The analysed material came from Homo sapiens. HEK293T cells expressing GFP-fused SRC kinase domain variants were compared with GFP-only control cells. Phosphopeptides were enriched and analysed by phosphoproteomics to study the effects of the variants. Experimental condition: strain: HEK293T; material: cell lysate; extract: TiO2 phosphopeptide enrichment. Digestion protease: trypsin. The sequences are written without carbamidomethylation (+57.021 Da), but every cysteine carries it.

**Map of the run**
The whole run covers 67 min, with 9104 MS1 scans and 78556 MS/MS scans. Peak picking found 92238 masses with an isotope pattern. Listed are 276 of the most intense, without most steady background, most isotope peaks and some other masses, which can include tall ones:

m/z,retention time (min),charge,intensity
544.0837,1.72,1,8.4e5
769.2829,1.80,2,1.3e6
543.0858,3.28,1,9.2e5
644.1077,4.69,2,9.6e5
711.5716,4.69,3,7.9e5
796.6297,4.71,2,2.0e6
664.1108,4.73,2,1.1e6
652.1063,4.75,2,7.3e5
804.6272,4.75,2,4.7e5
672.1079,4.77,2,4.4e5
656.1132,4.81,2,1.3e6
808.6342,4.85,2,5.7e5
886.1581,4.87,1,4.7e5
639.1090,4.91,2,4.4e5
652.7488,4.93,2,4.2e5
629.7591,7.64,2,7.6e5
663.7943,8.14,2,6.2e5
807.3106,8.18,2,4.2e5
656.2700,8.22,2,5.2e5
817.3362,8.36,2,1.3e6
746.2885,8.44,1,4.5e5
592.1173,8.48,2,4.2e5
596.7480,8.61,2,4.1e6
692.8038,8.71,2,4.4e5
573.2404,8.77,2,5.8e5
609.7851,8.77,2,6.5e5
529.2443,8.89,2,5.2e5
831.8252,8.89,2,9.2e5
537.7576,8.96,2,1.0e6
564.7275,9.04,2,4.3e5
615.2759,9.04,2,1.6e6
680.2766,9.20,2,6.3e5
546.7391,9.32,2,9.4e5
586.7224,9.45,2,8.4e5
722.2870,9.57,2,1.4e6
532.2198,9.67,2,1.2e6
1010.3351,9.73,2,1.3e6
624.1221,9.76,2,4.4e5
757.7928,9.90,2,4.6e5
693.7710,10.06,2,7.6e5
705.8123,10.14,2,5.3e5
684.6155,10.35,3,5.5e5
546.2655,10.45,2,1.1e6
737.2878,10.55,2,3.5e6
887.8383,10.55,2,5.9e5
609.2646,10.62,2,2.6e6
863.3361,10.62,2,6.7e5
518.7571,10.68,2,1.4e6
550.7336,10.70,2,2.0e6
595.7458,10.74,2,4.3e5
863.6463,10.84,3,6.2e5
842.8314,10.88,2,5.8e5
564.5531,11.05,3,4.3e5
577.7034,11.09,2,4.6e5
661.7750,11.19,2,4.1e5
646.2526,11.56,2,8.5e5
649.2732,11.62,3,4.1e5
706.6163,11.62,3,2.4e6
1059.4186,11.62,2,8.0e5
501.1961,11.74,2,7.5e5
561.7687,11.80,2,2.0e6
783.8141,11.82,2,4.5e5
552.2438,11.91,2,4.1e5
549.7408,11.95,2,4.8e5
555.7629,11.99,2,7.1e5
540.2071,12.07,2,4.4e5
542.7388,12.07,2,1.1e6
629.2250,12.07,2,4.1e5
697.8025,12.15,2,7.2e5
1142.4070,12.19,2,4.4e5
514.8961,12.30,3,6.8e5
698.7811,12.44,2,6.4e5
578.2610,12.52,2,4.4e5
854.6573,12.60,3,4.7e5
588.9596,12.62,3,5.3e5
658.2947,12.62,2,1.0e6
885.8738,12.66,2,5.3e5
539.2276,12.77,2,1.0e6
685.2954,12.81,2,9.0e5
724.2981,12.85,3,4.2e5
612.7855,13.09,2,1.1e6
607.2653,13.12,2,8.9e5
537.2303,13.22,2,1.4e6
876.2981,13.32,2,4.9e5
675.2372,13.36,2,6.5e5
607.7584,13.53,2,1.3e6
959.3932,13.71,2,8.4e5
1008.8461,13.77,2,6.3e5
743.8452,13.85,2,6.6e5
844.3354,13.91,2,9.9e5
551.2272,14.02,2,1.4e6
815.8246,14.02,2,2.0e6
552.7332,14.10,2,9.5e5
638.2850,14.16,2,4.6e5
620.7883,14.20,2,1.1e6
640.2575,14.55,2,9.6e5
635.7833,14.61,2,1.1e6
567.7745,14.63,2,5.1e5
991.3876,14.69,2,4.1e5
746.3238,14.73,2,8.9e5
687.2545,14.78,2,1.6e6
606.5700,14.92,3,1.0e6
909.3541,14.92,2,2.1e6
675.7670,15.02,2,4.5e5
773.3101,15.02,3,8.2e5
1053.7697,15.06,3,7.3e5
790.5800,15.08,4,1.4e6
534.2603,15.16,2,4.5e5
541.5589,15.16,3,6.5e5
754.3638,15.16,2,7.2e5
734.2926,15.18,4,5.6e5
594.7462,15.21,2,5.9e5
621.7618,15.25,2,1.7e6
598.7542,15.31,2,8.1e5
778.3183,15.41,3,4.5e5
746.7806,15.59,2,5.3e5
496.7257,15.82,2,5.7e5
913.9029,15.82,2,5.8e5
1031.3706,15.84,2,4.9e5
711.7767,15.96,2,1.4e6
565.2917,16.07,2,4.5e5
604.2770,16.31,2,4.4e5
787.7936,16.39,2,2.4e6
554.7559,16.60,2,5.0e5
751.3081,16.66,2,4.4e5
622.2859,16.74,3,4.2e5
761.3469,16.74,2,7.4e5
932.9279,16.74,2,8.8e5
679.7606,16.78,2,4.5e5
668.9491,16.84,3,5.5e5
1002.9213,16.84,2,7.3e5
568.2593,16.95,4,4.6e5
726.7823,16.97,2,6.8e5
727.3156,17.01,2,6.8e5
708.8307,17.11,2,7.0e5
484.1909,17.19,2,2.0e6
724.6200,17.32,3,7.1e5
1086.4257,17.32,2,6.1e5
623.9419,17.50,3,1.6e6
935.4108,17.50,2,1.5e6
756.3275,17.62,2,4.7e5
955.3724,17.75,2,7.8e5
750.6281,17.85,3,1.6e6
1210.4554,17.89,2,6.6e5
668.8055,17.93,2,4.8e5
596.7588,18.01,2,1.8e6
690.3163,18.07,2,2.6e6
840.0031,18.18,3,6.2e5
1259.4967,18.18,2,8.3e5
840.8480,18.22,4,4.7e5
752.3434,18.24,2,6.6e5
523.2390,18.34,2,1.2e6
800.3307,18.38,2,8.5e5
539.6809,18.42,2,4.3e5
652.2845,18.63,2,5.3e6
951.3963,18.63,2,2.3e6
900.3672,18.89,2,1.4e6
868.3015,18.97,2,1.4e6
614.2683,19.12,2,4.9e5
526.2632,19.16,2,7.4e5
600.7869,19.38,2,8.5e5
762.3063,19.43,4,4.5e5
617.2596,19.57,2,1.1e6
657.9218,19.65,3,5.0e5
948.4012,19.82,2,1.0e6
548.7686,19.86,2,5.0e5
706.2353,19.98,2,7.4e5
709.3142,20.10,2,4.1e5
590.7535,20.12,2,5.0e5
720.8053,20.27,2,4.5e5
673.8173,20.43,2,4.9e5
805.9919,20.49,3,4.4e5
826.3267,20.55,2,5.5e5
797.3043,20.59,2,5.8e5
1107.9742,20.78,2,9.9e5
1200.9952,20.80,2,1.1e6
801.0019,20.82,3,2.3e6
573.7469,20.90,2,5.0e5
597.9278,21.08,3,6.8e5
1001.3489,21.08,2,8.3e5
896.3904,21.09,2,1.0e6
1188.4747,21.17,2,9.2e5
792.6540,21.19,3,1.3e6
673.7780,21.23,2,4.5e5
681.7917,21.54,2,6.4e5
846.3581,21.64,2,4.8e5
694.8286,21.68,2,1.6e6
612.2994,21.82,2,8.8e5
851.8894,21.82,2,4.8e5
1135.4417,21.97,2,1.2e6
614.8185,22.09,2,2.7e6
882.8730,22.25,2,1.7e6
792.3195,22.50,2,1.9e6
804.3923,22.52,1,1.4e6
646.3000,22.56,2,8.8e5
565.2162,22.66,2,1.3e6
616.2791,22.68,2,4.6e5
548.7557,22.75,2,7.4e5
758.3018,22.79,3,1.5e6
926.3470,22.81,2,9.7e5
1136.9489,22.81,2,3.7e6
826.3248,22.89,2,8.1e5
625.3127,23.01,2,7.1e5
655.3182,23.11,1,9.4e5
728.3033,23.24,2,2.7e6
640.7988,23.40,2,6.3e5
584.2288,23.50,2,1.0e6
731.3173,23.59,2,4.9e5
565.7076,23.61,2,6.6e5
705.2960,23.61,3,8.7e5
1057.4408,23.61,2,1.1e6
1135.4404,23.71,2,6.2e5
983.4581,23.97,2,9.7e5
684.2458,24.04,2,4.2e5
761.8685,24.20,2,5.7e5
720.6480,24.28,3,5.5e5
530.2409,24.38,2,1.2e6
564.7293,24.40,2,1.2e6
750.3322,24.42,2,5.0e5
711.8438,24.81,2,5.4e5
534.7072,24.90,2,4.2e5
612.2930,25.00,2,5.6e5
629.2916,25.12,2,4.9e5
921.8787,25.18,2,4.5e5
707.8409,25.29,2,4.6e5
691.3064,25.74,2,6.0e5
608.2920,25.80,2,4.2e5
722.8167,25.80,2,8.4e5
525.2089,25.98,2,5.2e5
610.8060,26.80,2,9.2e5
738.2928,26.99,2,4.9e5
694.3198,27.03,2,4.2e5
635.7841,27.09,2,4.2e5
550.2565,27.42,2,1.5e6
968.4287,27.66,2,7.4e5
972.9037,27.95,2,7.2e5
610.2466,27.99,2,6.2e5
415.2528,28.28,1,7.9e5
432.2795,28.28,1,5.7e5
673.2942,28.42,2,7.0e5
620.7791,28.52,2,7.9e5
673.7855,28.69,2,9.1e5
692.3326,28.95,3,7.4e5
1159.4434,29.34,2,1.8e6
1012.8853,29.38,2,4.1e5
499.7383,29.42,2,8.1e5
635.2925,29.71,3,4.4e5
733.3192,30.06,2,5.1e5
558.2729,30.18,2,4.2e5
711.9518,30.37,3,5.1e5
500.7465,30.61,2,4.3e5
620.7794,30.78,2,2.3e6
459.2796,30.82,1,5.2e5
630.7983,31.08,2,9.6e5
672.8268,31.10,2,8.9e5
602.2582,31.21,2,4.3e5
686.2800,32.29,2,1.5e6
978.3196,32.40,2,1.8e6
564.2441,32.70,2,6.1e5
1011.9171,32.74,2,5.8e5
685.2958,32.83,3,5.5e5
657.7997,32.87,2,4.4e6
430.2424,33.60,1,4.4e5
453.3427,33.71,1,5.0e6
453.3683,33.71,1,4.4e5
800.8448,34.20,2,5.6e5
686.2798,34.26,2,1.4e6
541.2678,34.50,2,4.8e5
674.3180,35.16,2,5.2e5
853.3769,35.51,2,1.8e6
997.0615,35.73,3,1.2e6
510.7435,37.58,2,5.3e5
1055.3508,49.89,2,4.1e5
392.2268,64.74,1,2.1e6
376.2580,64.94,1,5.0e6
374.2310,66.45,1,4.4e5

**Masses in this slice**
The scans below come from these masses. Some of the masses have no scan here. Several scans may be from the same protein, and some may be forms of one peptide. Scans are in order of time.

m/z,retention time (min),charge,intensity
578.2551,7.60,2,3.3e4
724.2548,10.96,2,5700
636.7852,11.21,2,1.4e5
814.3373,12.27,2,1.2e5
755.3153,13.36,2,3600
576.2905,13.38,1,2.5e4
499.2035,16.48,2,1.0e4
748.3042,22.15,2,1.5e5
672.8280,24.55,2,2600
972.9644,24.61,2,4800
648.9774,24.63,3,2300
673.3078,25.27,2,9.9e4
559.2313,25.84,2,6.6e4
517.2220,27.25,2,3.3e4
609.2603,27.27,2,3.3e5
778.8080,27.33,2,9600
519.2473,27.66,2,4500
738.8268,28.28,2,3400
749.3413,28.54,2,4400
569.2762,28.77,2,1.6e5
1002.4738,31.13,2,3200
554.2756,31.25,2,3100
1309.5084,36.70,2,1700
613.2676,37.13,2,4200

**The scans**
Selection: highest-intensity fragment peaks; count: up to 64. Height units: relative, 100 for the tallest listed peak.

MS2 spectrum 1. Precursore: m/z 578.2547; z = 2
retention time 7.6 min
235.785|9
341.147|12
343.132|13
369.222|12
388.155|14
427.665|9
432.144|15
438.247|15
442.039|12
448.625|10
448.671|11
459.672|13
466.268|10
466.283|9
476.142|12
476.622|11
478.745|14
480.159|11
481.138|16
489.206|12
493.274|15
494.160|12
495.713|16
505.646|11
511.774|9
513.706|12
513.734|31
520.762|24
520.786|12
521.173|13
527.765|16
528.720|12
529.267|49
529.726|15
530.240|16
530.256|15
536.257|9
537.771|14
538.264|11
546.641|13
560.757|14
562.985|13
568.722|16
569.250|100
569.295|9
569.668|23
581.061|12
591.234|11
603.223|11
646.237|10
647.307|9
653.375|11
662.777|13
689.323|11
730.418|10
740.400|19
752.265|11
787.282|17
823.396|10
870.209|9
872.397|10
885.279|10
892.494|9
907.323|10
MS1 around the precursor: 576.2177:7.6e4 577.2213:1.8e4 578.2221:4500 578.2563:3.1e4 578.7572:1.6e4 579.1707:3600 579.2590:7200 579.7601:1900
Leading candidate: ESTSSKS[Phospho]PPR [0.75] / ESTSS[Phospho]KSPPR [0.10] / anything else [0.15]
The site of the modification is ambiguous.
From: General transcription factor II-I (GTF2I, P78347)
Identified fragments (best match): 369.222: y3, 438.247: y4-H3PO4, 513.734: y9++, 529.267: p-H3PO4++, 569.250: p-H2O++, 653.375: y6-H3PO4, 689.323: b7-H3PO4, 740.400: y7-H3PO4, 787.282: b7

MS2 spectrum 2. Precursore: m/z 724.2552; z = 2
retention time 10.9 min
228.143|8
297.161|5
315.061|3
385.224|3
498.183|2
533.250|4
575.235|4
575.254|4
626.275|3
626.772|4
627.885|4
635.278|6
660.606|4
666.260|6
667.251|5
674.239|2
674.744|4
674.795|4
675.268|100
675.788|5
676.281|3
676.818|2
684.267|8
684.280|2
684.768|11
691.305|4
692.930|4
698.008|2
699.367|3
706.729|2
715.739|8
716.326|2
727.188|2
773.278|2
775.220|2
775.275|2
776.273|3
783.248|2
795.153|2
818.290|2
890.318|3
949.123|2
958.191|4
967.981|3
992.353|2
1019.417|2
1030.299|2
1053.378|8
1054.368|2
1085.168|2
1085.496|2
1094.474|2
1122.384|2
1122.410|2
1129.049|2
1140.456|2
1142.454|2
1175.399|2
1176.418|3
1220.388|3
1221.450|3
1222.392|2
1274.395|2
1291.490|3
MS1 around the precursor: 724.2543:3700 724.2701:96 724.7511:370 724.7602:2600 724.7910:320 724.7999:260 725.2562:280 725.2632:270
Leading candidate: RAS[Phospho]YDY[Phospho]NQDR [0.99]
From: Msx2-interacting protein (SPEN, Q96T58)
Identified fragments: 228.143: b2, 575.254: b5-H3PO4, 675.268: p-H3PO4++, 715.739: p-NH3++, 775.275: y5, 818.290: b6-H3PO4, 890.318: y6, 1030.299: b7, 1053.378: y7, 1122.384: y8-H3PO4, 1175.399: b9-H3PO4, 1220.388: y8, 1274.395: y9-NH3

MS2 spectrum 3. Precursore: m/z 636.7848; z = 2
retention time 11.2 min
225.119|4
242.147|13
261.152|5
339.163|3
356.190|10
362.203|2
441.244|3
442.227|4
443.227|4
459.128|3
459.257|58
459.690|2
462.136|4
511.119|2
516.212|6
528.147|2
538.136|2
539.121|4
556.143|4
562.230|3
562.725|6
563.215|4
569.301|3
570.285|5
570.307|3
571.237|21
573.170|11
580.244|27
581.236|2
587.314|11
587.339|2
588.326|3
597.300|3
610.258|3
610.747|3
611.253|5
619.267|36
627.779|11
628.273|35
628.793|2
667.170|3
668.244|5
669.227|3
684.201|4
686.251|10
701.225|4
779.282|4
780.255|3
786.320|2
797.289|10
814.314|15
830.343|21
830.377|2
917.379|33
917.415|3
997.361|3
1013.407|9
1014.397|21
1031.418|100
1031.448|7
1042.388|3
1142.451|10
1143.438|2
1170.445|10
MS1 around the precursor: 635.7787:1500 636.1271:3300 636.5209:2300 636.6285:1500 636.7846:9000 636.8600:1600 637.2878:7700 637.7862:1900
Leading candidate: LQNSY[Phospho]QPTNK [0.99]
From: Probable ATP-dependent RNA helicase DDX46 (DDX46, Q7L014)
Identified fragments: 225.119: b2-NH3, 242.147: b2, 261.152: y2, 339.163: b3-NH3, 356.190: b3, 362.203: y3, 441.244: y4-H2O, 442.227: y4-NH3, 443.227: b4, 459.128: internal SY[Phospho]Q, 459.257: y4, 516.212: y8++, 569.301: y5-H2O, 570.285: y5-NH3, 571.237: y9-H2O++, 573.170: internal QNSY[Phospho], 580.244: y9++, 587.314: y5, 627.779: p-H2O++, 628.273: p-NH3++, 668.244: b5-H2O, 669.227: b5-NH3, 686.251: b5, 786.320: a6, 797.289: b6-NH3, 814.314: b6, 830.343: y6, 917.379: y7, 1013.407: y8-H2O, 1014.397: y8-NH3, 1031.418: y8, 1142.451: y9-NH3

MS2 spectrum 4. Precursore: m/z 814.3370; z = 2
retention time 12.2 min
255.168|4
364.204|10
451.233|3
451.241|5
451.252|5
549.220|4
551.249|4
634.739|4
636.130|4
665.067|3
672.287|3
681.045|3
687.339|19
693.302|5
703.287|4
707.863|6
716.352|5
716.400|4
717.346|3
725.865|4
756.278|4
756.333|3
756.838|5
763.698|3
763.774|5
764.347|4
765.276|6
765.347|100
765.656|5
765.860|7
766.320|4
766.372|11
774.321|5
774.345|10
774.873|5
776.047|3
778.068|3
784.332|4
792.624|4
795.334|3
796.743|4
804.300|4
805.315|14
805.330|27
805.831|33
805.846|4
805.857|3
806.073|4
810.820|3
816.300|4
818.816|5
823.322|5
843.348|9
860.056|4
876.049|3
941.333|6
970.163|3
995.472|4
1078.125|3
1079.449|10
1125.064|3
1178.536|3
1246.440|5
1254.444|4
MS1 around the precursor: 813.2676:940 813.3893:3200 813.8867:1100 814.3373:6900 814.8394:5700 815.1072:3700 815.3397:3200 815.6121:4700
Leading candidate: RPQS[Phospho]PGAS[Phospho]PSQAER [0.90]
From: Msx2-interacting protein (SPEN, Q96T58)
Identified fragments: 364.204: b3-H2O, 451.241: b4-H3PO4, 549.220: b4, 687.339: y6, 703.287: b6, 756.333: b7-H2O, 765.347: p-H3PO4++, 774.321: b7, 805.330: p-H2O++, 805.831: p-NH3++, 843.348: b8-H3PO4, 941.333: b8, 1079.449: y10, 1246.440: y11

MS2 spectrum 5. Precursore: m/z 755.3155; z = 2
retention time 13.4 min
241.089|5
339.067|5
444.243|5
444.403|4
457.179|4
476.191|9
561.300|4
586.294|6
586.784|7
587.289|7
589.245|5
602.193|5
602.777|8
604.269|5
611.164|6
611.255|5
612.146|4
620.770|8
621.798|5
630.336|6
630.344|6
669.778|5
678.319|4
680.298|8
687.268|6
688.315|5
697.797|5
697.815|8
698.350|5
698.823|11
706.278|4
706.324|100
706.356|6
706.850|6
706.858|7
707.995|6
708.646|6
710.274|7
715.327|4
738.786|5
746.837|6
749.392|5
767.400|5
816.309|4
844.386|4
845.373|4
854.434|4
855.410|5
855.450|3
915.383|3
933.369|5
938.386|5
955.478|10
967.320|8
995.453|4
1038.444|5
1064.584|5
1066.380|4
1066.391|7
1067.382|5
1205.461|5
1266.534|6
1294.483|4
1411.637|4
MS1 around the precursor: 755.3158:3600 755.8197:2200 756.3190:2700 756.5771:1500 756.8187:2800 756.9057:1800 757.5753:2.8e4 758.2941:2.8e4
Leading candidate: GNS[Phospho]SETSHSVPEAK [0.85] / GNSS[Phospho]ETSHSVPEAK [0.10]
The site of the modification is ambiguous.
From: Msx2-interacting protein (SPEN, Q96T58)
Identified fragments (best match): 241.089: b3-H3PO4, 339.067: b3, 444.243: y4, 630.344: y6, 669.778: y12++, 706.324: p-H3PO4++, 749.392: y7-H2O, 767.400: y7, 854.434: y8, 955.478: y9, 967.320: b9, 1066.380: b10, 1067.382: b10 13C

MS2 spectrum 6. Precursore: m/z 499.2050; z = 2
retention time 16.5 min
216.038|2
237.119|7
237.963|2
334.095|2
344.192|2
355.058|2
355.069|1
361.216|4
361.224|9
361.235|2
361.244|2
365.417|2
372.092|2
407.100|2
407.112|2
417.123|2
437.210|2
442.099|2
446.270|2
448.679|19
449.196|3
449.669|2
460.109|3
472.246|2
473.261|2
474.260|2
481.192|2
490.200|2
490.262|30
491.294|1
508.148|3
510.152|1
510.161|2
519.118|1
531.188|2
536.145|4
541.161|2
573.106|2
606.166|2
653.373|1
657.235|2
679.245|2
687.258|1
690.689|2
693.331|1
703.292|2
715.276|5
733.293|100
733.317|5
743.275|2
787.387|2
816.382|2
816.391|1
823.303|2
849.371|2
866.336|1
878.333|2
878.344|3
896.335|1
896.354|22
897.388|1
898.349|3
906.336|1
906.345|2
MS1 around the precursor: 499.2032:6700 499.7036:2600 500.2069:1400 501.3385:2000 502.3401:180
Leading candidate: TYY[Phospho]ESVR [0.99]
From: Msx2-interacting protein (SPEN, Q96T58)
Identified fragments: 237.119: a2, 344.192: y3-NH3, 361.216: y3, 407.100: internal YY[Phospho], 442.099: internal Y[Phospho]ES-H2O, 448.679: y6++, 460.109: internal Y[Phospho]ES, 472.246: y4-H2O, 490.200: p-H2O++, 490.262: y4, 508.148: b3, 536.145: internal YY[Phospho]E, 715.276: y5-H2O, 733.293: y5, 823.303: b6, 878.344: y6-H2O, 896.354: y6

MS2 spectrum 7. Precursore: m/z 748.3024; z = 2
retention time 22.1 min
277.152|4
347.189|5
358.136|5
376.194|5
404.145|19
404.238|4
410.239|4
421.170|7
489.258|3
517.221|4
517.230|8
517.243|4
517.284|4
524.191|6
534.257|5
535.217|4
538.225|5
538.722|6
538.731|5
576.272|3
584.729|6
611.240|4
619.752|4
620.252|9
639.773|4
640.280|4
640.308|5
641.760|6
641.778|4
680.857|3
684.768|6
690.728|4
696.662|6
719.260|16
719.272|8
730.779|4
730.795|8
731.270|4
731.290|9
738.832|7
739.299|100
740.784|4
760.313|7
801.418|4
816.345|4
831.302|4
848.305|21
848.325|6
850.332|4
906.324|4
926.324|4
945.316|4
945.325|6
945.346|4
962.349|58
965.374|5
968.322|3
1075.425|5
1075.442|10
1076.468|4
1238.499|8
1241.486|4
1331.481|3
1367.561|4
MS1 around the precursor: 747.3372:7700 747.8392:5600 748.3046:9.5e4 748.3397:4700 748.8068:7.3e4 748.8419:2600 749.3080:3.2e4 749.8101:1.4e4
Leading candidate: QEYLNEY[Phospho]EAEK [0.99]
From: SWI/SNF-related matrix-associated actin-dependent regulator of chromatin subfamily E member 1 (SMARCE1, Q969G3)
Identified fragments: 277.152: internal YL, 347.189: y3, 404.145: b3-NH3, 421.170: b3, 517.230: b4-NH3, 534.257: b4, 538.225: y8++, 538.722: y8++ 13C, 538.731: y8++ 13C, 611.240: y9-NH3++, 619.752: y9++, 719.260: y5, 739.299: p-H2O++, 760.313: b6-NH3, 848.305: y6, 945.325: y7-NH3, 962.349: y7, 1075.442: y8, 1238.499: y9, 1331.481: b10-H2O, 1367.561: y10

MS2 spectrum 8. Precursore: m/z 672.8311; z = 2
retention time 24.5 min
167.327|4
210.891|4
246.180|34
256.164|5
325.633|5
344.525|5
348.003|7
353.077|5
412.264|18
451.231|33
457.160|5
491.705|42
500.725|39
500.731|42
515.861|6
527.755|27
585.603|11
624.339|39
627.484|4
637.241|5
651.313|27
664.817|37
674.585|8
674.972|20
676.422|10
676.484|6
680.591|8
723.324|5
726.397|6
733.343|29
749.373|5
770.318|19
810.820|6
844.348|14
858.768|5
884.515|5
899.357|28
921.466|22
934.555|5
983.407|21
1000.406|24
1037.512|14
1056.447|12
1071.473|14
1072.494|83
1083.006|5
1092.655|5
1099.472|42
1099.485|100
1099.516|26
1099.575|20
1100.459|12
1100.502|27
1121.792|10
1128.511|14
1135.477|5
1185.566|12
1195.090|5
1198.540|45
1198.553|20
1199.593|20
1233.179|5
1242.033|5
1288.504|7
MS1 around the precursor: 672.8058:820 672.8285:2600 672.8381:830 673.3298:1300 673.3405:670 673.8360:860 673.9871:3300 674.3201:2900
Leading candidate: AALRDY[Phospho]ETVVK [0.99]
From: Serine/threonine-protein phosphatase 5 (PPP5C, P53041)
Identified fragments: 246.180: y2, 256.164: b3, 412.264: b4, 491.705: b8-H2O++, 770.318: b6, 899.357: b7, 1000.406: b8, 1071.473: y8-H2O, 1099.485: b9, 1198.553: b10

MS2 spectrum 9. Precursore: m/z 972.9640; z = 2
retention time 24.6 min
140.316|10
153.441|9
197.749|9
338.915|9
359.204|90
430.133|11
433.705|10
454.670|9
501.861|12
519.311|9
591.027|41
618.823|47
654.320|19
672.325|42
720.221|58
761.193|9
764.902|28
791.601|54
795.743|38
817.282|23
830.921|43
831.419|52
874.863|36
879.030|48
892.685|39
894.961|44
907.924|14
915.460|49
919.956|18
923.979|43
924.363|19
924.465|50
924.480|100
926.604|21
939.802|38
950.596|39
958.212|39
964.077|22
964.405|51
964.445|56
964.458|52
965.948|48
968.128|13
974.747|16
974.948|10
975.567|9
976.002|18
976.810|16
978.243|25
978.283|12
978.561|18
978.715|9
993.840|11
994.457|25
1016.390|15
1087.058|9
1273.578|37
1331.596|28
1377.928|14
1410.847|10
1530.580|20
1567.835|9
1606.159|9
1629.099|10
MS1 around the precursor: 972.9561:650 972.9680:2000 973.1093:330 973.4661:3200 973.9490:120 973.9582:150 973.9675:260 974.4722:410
Leading candidate: SVPVNNLPERS[Phospho]PTDSPR [0.90]
From: Centromere protein F (CENPF, P49454)
Identified fragments: 359.204: y3, 618.823: y11-H3PO4++, 654.320: y6-H2O, 672.325: y6, 830.921: y15-H3PO4++, 831.419: y15-H3PO4++ 13C, 923.979: p-H3PO4++, 964.445: p-NH3++, 1273.578: b11

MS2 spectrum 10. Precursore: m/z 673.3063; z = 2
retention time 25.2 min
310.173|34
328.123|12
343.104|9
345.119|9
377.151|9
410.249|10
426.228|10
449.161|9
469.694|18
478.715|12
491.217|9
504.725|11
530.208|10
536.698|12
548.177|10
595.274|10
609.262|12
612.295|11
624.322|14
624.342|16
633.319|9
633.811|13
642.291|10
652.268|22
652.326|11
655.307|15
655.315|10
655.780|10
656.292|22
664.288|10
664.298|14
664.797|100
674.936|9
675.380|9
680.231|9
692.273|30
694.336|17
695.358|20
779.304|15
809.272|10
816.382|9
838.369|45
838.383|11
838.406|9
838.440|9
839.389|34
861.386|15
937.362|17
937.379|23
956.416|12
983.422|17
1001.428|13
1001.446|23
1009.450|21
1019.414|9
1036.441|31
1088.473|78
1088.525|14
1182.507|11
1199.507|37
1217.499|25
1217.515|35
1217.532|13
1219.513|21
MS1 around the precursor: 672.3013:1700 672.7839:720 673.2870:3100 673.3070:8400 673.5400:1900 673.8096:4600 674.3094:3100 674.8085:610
Leading candidate: KESYSVY[Phospho]VYK [0.99]
From: Histone H2B type F-S (H2BC12L, P57053) (or a close relative)
Identified fragments: 310.173: y2, 343.104: internal VY[Phospho], 491.217: b4-NH3, 595.274: b5, 609.262: y9++, 624.322: p-H3PO4++, 652.268: y4, 664.298: p-H2O++, 664.797: p-NH3++, 694.336: b6, 838.369: y6, 937.362: b7, 983.422: y7-H2O, 1001.446: y7, 1019.414: b8-NH3, 1036.441: b8, 1088.473: y8, 1199.507: b9, 1217.515: y9

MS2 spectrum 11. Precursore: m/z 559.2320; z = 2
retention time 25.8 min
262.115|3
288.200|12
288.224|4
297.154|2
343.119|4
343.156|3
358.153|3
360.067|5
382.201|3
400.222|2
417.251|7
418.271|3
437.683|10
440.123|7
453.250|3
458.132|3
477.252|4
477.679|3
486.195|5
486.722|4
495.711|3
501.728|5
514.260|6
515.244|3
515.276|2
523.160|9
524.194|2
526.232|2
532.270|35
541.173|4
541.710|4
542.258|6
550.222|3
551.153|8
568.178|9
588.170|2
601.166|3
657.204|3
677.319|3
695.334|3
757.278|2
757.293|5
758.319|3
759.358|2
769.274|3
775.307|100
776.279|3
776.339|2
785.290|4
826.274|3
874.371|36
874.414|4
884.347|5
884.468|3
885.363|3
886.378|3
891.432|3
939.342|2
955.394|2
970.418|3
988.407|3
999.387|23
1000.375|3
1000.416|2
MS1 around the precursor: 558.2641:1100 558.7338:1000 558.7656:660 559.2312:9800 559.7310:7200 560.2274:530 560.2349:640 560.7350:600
Leading candidate: ENVY[Phospho]DELR [0.99]
From: SWI/SNF-related matrix-associated actin-dependent regulator of chromatin subfamily A member 5 (SMARCA5, O60264)
Identified fragments: 288.200: y2, 343.156: b3, 400.222: y3-NH3, 417.251: y3, 437.683: y6++, 458.132: internal VY[Phospho]D, 486.195: y7-NH3++, 514.260: y4-H2O, 515.244: y4-NH3, 532.270: y4, 550.222: p-H2O++, 568.178: b4-H2O, 757.293: y5-H2O, 775.307: y5, 874.371: y6, 970.418: y7-H2O, 988.407: y7

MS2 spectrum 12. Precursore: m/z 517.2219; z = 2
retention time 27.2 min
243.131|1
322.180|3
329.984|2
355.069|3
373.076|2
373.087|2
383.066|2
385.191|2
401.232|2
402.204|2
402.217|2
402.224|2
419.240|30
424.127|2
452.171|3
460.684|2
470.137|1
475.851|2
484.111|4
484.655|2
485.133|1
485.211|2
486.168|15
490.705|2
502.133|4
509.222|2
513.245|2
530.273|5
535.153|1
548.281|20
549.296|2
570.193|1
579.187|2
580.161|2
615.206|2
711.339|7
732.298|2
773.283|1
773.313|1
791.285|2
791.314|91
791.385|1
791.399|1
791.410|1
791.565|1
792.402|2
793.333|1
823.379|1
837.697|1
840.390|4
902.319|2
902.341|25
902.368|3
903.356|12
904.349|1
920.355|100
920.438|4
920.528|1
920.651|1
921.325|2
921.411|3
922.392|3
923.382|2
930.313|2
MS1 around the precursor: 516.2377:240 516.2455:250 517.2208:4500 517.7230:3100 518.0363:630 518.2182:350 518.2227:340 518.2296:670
Leading candidate: IEY[Phospho]EPFR [0.99]
From: Probable ATP-dependent RNA helicase DDX46 (DDX46, Q7L014)
Identified fragments: 243.131: b2, 401.232: y3-H2O, 402.217: y3-NH3, 419.240: y3, 452.171: y6-NH3++, 460.684: y6++, 486.168: b3, 530.273: y4-H2O, 548.281: y4, 615.206: b4, 791.314: y5, 902.341: y6-H2O, 920.355: y6

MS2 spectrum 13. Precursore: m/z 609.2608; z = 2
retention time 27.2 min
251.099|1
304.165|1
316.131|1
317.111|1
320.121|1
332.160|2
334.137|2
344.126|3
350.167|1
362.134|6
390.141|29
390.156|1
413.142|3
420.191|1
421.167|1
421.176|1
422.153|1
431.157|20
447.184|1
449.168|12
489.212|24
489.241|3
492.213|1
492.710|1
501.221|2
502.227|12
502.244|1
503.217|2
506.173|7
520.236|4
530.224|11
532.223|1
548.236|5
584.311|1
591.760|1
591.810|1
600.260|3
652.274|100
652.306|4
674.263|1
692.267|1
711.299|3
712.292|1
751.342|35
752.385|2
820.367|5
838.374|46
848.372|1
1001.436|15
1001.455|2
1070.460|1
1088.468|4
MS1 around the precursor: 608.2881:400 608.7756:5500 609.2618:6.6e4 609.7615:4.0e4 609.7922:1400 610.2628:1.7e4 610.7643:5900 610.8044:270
Compared with scan 10, the neutral mass is about 128.09 Da lighter. The peaks in common include that scan's y4, y6, y7 and y8.
Leading candidate: ESYSVYVY[Phospho]K [0.99]
From: Histone H2B type F-S (H2BC12L, P57053) (or a close relative)
Identified fragments: 362.134: b3-H2O, 390.141: y2, 449.168: b4-H2O, 489.212: y3, 492.213: y7-H2O++, 492.710: y7-NH3++, 501.221: y7++, 548.236: b5-H2O, 652.274: y4, 711.299: b6-H2O, 751.342: y5, 820.367: y6-H2O, 838.374: y6, 1001.436: y7, 1070.460: y8-H2O, 1088.468: y8

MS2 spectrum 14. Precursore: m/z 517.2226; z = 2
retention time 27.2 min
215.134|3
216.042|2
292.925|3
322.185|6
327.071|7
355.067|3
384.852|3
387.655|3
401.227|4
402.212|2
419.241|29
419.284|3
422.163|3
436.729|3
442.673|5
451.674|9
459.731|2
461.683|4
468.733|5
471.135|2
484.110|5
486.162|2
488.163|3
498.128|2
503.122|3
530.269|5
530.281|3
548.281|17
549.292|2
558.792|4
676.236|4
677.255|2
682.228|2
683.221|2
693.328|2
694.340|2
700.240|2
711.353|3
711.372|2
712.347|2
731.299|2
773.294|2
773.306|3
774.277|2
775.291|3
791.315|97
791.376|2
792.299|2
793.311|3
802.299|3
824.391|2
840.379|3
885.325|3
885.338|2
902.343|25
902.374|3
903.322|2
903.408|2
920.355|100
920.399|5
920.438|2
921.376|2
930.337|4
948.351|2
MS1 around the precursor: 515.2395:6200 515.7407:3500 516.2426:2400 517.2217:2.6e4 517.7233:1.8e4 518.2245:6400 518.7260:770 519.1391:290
The same precursor as scan 12 and at about the same time. Shared peaks include that scan's b3, y3, y4, y5 and y6.
Leading candidate: IEY[Phospho]EPFR [0.99]
From: Probable ATP-dependent RNA helicase DDX46 (DDX46, Q7L014)
Identified fragments: 216.042: imm(Y(ph)), 322.185: y2, 401.227: y3-H2O, 402.212: y3-NH3, 419.241: y3, 451.674: y6-H2O++, 486.162: b3, 530.269: y4-H2O, 548.281: y4, 773.306: y5-H2O, 774.277: y5-NH3, 791.315: y5, 902.343: y6-H2O, 903.322: y6-NH3, 920.355: y6

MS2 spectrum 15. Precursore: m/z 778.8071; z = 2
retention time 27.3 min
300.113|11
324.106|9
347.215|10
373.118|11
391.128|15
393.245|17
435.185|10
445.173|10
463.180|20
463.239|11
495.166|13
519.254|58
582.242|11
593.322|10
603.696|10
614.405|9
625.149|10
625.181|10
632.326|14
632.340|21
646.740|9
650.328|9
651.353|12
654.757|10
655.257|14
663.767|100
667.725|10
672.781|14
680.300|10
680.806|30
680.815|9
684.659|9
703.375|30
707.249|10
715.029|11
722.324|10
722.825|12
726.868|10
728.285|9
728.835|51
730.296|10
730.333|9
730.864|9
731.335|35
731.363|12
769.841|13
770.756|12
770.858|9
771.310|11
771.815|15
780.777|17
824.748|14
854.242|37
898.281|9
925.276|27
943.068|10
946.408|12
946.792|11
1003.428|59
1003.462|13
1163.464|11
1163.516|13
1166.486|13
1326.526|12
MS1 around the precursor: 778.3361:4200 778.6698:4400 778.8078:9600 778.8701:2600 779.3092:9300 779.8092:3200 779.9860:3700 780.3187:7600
Leading candidate: TECYGY[Phospho]ALGDATR [0.99]
From: Serine/threonine-protein phosphatase 5 (PPP5C, P53041)
Identified fragments: 373.118: b3-H2O, 391.128: b3, 519.254: y5, 632.340: y6, 654.757: y11-H2O++, 655.257: y11-NH3++, 663.767: y11++, 703.375: y7, 728.285: y12++, 854.242: b6, 925.276: b7, 946.408: y8, 1003.428: y9, 1166.486: y10, 1326.526: y11

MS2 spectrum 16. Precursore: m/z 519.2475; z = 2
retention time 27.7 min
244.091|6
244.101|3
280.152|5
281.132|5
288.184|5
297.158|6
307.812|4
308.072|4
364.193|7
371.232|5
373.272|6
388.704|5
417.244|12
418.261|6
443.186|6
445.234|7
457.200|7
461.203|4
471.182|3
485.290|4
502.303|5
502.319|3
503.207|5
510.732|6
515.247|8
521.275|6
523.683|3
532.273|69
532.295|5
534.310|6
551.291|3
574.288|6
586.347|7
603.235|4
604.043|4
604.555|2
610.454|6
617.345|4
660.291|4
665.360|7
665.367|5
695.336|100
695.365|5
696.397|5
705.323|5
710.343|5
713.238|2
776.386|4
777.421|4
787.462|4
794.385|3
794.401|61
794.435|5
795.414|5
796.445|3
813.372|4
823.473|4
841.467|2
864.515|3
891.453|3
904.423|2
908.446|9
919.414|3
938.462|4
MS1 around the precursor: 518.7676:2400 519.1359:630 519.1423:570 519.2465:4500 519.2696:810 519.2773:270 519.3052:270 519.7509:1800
Compared with scan 11, this peptide measures about 79.97 Da lighter. Shared peaks include that scan's y3 and y4. Moved by the same mass: that scan's y5 to 695.336, y6 to 794.401, y7 to 908.446.
Leading candidate: ENVYDELR [0.99]
From: SWI/SNF-related matrix-associated actin-dependent regulator of chromatin subfamily A member 5 (SMARCA5, O60264)
Identified fragments: 244.091: b2, 388.704: y6-H2O++, 417.244: y3, 510.732: p-NH3++, 515.247: y4-NH3, 532.273: y4, 603.235: b5-H2O, 695.336: y5, 776.386: y6-H2O, 794.401: y6, 908.446: y7

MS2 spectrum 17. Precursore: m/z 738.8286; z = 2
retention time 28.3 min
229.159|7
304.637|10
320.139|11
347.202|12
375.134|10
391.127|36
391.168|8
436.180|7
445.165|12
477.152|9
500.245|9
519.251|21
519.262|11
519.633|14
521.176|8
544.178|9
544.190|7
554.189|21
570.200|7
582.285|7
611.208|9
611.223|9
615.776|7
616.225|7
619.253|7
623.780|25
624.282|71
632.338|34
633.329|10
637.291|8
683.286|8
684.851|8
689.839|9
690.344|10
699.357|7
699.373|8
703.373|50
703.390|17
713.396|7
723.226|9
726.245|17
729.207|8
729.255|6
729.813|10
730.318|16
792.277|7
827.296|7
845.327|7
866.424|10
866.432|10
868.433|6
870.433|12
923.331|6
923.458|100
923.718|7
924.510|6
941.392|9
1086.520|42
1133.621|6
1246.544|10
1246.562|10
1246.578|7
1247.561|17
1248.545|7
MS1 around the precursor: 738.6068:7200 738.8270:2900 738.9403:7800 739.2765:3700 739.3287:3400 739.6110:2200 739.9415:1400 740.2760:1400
Against scan 15, the neutral mass is about 79.96 Da lighter. Shared peaks include scan 15's b3, y5, y6 and y7. Moved by the same mass, divided by the ion's charge: scan 15's y8 to 866.432, y9 to 923.458, y10 to 1086.520, y11 to 1246.544, y11++ to 623.780.
Leading candidate: TECYGYALGDATR [0.99]
From: Serine/threonine-protein phosphatase 5 (PPP5C, P53041)
Identified fragments: 347.202: y3, 391.127: b3, 519.251: y5, 554.189: b4, 611.208: b5, 623.780: y11++, 632.338: y6, 703.373: y7, 729.813: p-H2O++, 730.318: p-NH3++, 827.296: b7-H2O, 866.432: y8, 923.458: y9, 1086.520: y10, 1246.544: y11

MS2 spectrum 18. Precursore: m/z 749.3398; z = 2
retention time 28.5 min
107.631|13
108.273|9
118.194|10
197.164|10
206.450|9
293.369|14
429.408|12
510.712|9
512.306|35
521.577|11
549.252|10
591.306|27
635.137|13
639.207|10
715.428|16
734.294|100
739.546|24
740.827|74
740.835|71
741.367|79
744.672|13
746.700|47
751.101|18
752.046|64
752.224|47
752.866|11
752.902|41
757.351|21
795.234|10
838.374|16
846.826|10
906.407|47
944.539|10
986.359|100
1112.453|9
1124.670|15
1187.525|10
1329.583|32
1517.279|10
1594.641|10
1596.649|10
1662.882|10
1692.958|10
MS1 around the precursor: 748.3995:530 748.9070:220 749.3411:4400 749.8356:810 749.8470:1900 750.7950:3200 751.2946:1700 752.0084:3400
Leading candidate: IGIDIDHTQSY[Phospho]R [0.60] / anything else [0.40]
From: Msx2-interacting protein (SPEN, Q96T58), if the peptide is right
Identified fragments: 512.306: b5, 734.294: y5, 740.827: p-NH3++, 986.359: y7

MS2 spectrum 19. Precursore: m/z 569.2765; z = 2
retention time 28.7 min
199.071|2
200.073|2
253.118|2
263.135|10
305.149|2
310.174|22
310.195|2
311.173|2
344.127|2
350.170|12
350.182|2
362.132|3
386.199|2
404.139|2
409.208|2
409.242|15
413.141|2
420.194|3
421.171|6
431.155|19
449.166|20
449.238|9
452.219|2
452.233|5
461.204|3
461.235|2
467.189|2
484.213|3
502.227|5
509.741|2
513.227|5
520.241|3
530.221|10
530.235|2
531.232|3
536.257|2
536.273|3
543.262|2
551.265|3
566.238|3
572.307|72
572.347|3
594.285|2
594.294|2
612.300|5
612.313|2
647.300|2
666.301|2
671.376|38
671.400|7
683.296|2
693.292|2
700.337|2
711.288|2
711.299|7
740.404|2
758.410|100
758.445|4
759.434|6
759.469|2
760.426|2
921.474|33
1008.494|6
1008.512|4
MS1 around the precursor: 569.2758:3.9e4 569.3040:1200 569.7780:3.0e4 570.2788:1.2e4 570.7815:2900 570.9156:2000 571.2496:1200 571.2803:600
Relative to scan 13, this peptide measures about 79.97 Da lighter. Moved by the same mass: that scan's y2 to 310.174, y3 to 409.242, y4 to 572.307, y5 to 671.376, y6 to 758.410.
Leading candidate: ESYSVYVYK [0.99]
From: Histone H2B type F-S (H2BC12L, P57053) (or a close relative)
Identified fragments: 199.071: b2-H2O, 310.174: y2, 350.170: internal YSV, 362.132: b3-H2O, 409.242: y3, 449.166: b4-H2O, 449.238: internal SVYV, 452.233: y7-H2O++, 461.235: y7++, 566.238: b5, 572.307: y4, 671.376: y5, 711.299: b6-H2O, 740.404: y6-H2O, 758.410: y6, 921.474: y7, 1008.512: y8

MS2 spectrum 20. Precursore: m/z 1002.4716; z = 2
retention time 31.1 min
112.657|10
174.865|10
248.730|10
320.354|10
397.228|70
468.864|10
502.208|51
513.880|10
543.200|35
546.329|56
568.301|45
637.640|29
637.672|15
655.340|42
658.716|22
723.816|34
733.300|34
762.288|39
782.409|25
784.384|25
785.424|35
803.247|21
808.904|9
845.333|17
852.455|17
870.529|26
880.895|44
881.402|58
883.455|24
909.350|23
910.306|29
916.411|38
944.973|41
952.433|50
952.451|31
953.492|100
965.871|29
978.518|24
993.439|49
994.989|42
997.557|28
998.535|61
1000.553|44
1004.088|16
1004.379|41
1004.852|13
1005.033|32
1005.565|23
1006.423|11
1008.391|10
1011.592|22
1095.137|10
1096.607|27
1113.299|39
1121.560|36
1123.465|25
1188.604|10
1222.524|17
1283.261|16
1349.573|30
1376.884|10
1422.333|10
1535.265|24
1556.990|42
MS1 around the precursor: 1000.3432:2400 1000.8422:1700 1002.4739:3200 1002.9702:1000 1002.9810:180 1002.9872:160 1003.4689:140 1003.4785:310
Leading candidate: ATAPVQSEVLVM[Oxidation]QSEY[Phospho]R [0.90]
From: Msx2-interacting protein (SPEN, Q96T58)
Identified fragments: 568.301: b6, 655.340: b7, 762.288: y5, 784.384: b8, 880.895: y14++, 881.402: y14++ 13C, 883.455: b9, 916.411: y15++, 978.518: b10-H2O, 993.439: p-H2O++, 1008.391: y7, 1349.573: y10

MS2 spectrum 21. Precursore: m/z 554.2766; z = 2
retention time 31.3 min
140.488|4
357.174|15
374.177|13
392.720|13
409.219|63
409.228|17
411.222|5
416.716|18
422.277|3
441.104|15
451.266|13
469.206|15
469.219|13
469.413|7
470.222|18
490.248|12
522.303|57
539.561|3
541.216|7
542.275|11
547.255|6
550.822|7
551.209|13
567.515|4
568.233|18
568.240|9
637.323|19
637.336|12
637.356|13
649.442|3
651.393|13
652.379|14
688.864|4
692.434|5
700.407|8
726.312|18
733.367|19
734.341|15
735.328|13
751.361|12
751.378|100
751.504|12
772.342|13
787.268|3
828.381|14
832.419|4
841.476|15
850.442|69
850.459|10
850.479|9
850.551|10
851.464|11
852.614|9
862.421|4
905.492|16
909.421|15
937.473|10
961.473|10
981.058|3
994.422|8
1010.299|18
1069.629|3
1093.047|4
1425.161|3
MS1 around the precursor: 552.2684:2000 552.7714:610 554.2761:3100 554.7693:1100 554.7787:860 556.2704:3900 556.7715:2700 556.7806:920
Leading candidate: EQVNDLFSR [0.99]
From: General transcription factor II-I (GTF2I, P78347) (or a close relative)
Identified fragments: 357.174: b3, 409.219: y3, 416.716: y7-H2O++, 522.303: y4, 568.233: b5-H2O, 637.336: y5, 733.367: y6-H2O, 734.341: y6-NH3, 751.378: y6, 828.381: b7-H2O, 832.419: y7-H2O, 850.442: y7, 961.473: y8-NH3

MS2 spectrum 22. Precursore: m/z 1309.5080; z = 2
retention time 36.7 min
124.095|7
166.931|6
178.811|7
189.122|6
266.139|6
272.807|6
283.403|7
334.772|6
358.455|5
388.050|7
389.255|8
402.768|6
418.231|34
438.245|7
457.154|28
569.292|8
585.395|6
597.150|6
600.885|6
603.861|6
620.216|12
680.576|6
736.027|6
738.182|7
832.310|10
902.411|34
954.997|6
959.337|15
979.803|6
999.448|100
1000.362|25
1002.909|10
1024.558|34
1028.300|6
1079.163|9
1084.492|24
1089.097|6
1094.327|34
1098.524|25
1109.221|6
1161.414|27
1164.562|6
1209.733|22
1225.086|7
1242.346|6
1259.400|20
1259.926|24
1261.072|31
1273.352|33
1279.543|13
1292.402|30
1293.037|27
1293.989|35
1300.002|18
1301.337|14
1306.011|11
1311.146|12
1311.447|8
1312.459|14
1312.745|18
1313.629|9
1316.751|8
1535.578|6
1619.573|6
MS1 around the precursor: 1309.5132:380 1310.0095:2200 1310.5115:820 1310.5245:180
Leading candidate: YPEDDPDY[Phospho]CVWVPPEGQSGDGR [0.60] / anything else [0.40]
From: Kanadaptin (SLC4A1AP, Q9BWU0), if the peptide is right
Identified fragments: 620.216: b5, 832.310: b7, 902.411: y9, 999.448: y10, 1098.524: y11, 1619.573: b12

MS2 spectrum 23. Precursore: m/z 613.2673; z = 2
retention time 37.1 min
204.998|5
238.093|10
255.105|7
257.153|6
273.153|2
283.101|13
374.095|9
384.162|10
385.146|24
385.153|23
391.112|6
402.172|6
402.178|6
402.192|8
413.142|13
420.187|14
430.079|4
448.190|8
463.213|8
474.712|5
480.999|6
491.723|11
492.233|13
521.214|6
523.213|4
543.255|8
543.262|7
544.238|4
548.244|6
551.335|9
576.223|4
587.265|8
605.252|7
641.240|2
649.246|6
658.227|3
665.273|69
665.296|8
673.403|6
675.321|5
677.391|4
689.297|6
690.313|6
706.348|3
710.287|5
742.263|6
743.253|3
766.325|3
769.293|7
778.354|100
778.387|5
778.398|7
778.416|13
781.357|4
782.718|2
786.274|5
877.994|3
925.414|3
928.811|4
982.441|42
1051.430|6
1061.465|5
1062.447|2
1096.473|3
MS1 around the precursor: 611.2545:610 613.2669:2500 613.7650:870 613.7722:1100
Leading candidate: ENGFIY[Phospho]FQK [0.99]
From: BRO1 domain-containing protein BROX (BROX, Q5VW32)
Identified fragments: 283.101: b3-H2O, 420.187: a4, 448.190: b4, 463.213: y6++, 491.723: y7++, 543.255: b5-H2O, 544.238: b5-NH3, 665.273: y4, 778.354: y5, 786.274: b6-H2O, 925.414: y6, 982.441: y7, 1096.473: y8

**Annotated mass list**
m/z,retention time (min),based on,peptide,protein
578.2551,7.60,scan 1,ESTSSKS[Phospho]PPR (site uncertain),GTF2I
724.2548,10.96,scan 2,RAS[Phospho]YDY[Phospho]NQDR,SPEN
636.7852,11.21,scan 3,LQNSY[Phospho]QPTNK,DDX46
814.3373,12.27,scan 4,RPQS[Phospho]PGAS[Phospho]PSQAER,SPEN
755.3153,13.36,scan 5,GNS[Phospho]SETSHSVPEAK (site uncertain),SPEN
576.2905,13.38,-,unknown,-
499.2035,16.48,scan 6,TYY[Phospho]ESVR,SPEN
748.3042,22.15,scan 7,QEYLNEY[Phospho]EAEK,SMARCE1
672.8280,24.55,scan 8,AALRDY[Phospho]ETVVK,PPP5C
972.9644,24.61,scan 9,SVPVNNLPERS[Phospho]PTDSPR,CENPF
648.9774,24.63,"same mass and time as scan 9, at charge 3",SVPVNNLPERS[Phospho]PTDSPR,CENPF
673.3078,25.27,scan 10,KESYSVY[Phospho]VYK,H2BC12L (or a close relative)
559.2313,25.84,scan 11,ENVY[Phospho]DELR,SMARCA5
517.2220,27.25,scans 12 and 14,IEY[Phospho]EPFR,DDX46
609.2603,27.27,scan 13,ESYSVYVY[Phospho]K,H2BC12L (or a close relative)
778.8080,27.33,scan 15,TECYGY[Phospho]ALGDATR,PPP5C
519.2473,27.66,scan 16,ENVYDELR,SMARCA5
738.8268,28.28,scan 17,TECYGYALGDATR,PPP5C
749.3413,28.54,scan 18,IGIDIDHTQSY[Phospho]R (uncertain),"SPEN, if the peptide is right"
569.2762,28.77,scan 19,ESYSVYVYK,H2BC12L (or a close relative)
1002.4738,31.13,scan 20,ATAPVQSEVLVM[Oxidation]QSEY[Phospho]R,SPEN
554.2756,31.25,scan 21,EQVNDLFSR,GTF2I (or a close relative)
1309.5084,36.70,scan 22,YPEDDPDY[Phospho]CVWVPPEGQSGDGR (uncertain),"SLC4A1AP, if the peptide is right"
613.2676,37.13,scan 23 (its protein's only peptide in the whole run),ENGFIY[Phospho]FQK,BROX (rests on one peptide)

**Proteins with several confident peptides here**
- Scans 1 and 21: 2 peptides of General transcription factor II-I (GTF2I, P78347). These scans cover residues 817-826 and 870-878 of its 998 residues. 1 of the peptides could also come from a close relative.
- Scans 2, 4, 5, 6 and 20: 5 peptides of Msx2-interacting protein (SPEN, Q96T58). These scans cover residues 621-637, 733-746, 2303-2316 and 3169-3185 of its 3664 residues. Scan 18 may belong here too.
- Scans 3, 12 and 14: 2 peptides of Probable ATP-dependent RNA helicase DDX46 (DDX46, Q7L014). These scans cover residues 326-332 and 1016-1025 of its 1031 residues.
- Scans 8, 15 and 17: 2 peptides of Serine/threonine-protein phosphatase 5 (PPP5C, P53041). These scans cover residues 75-87 and 114-124 of its 499 residues.
- Scans 10, 13 and 19: 2 peptides of Histone H2B type F-S (H2BC12L, P57053). These scans cover residues 35-44 of its 126 residues. Each could also come from a close relative.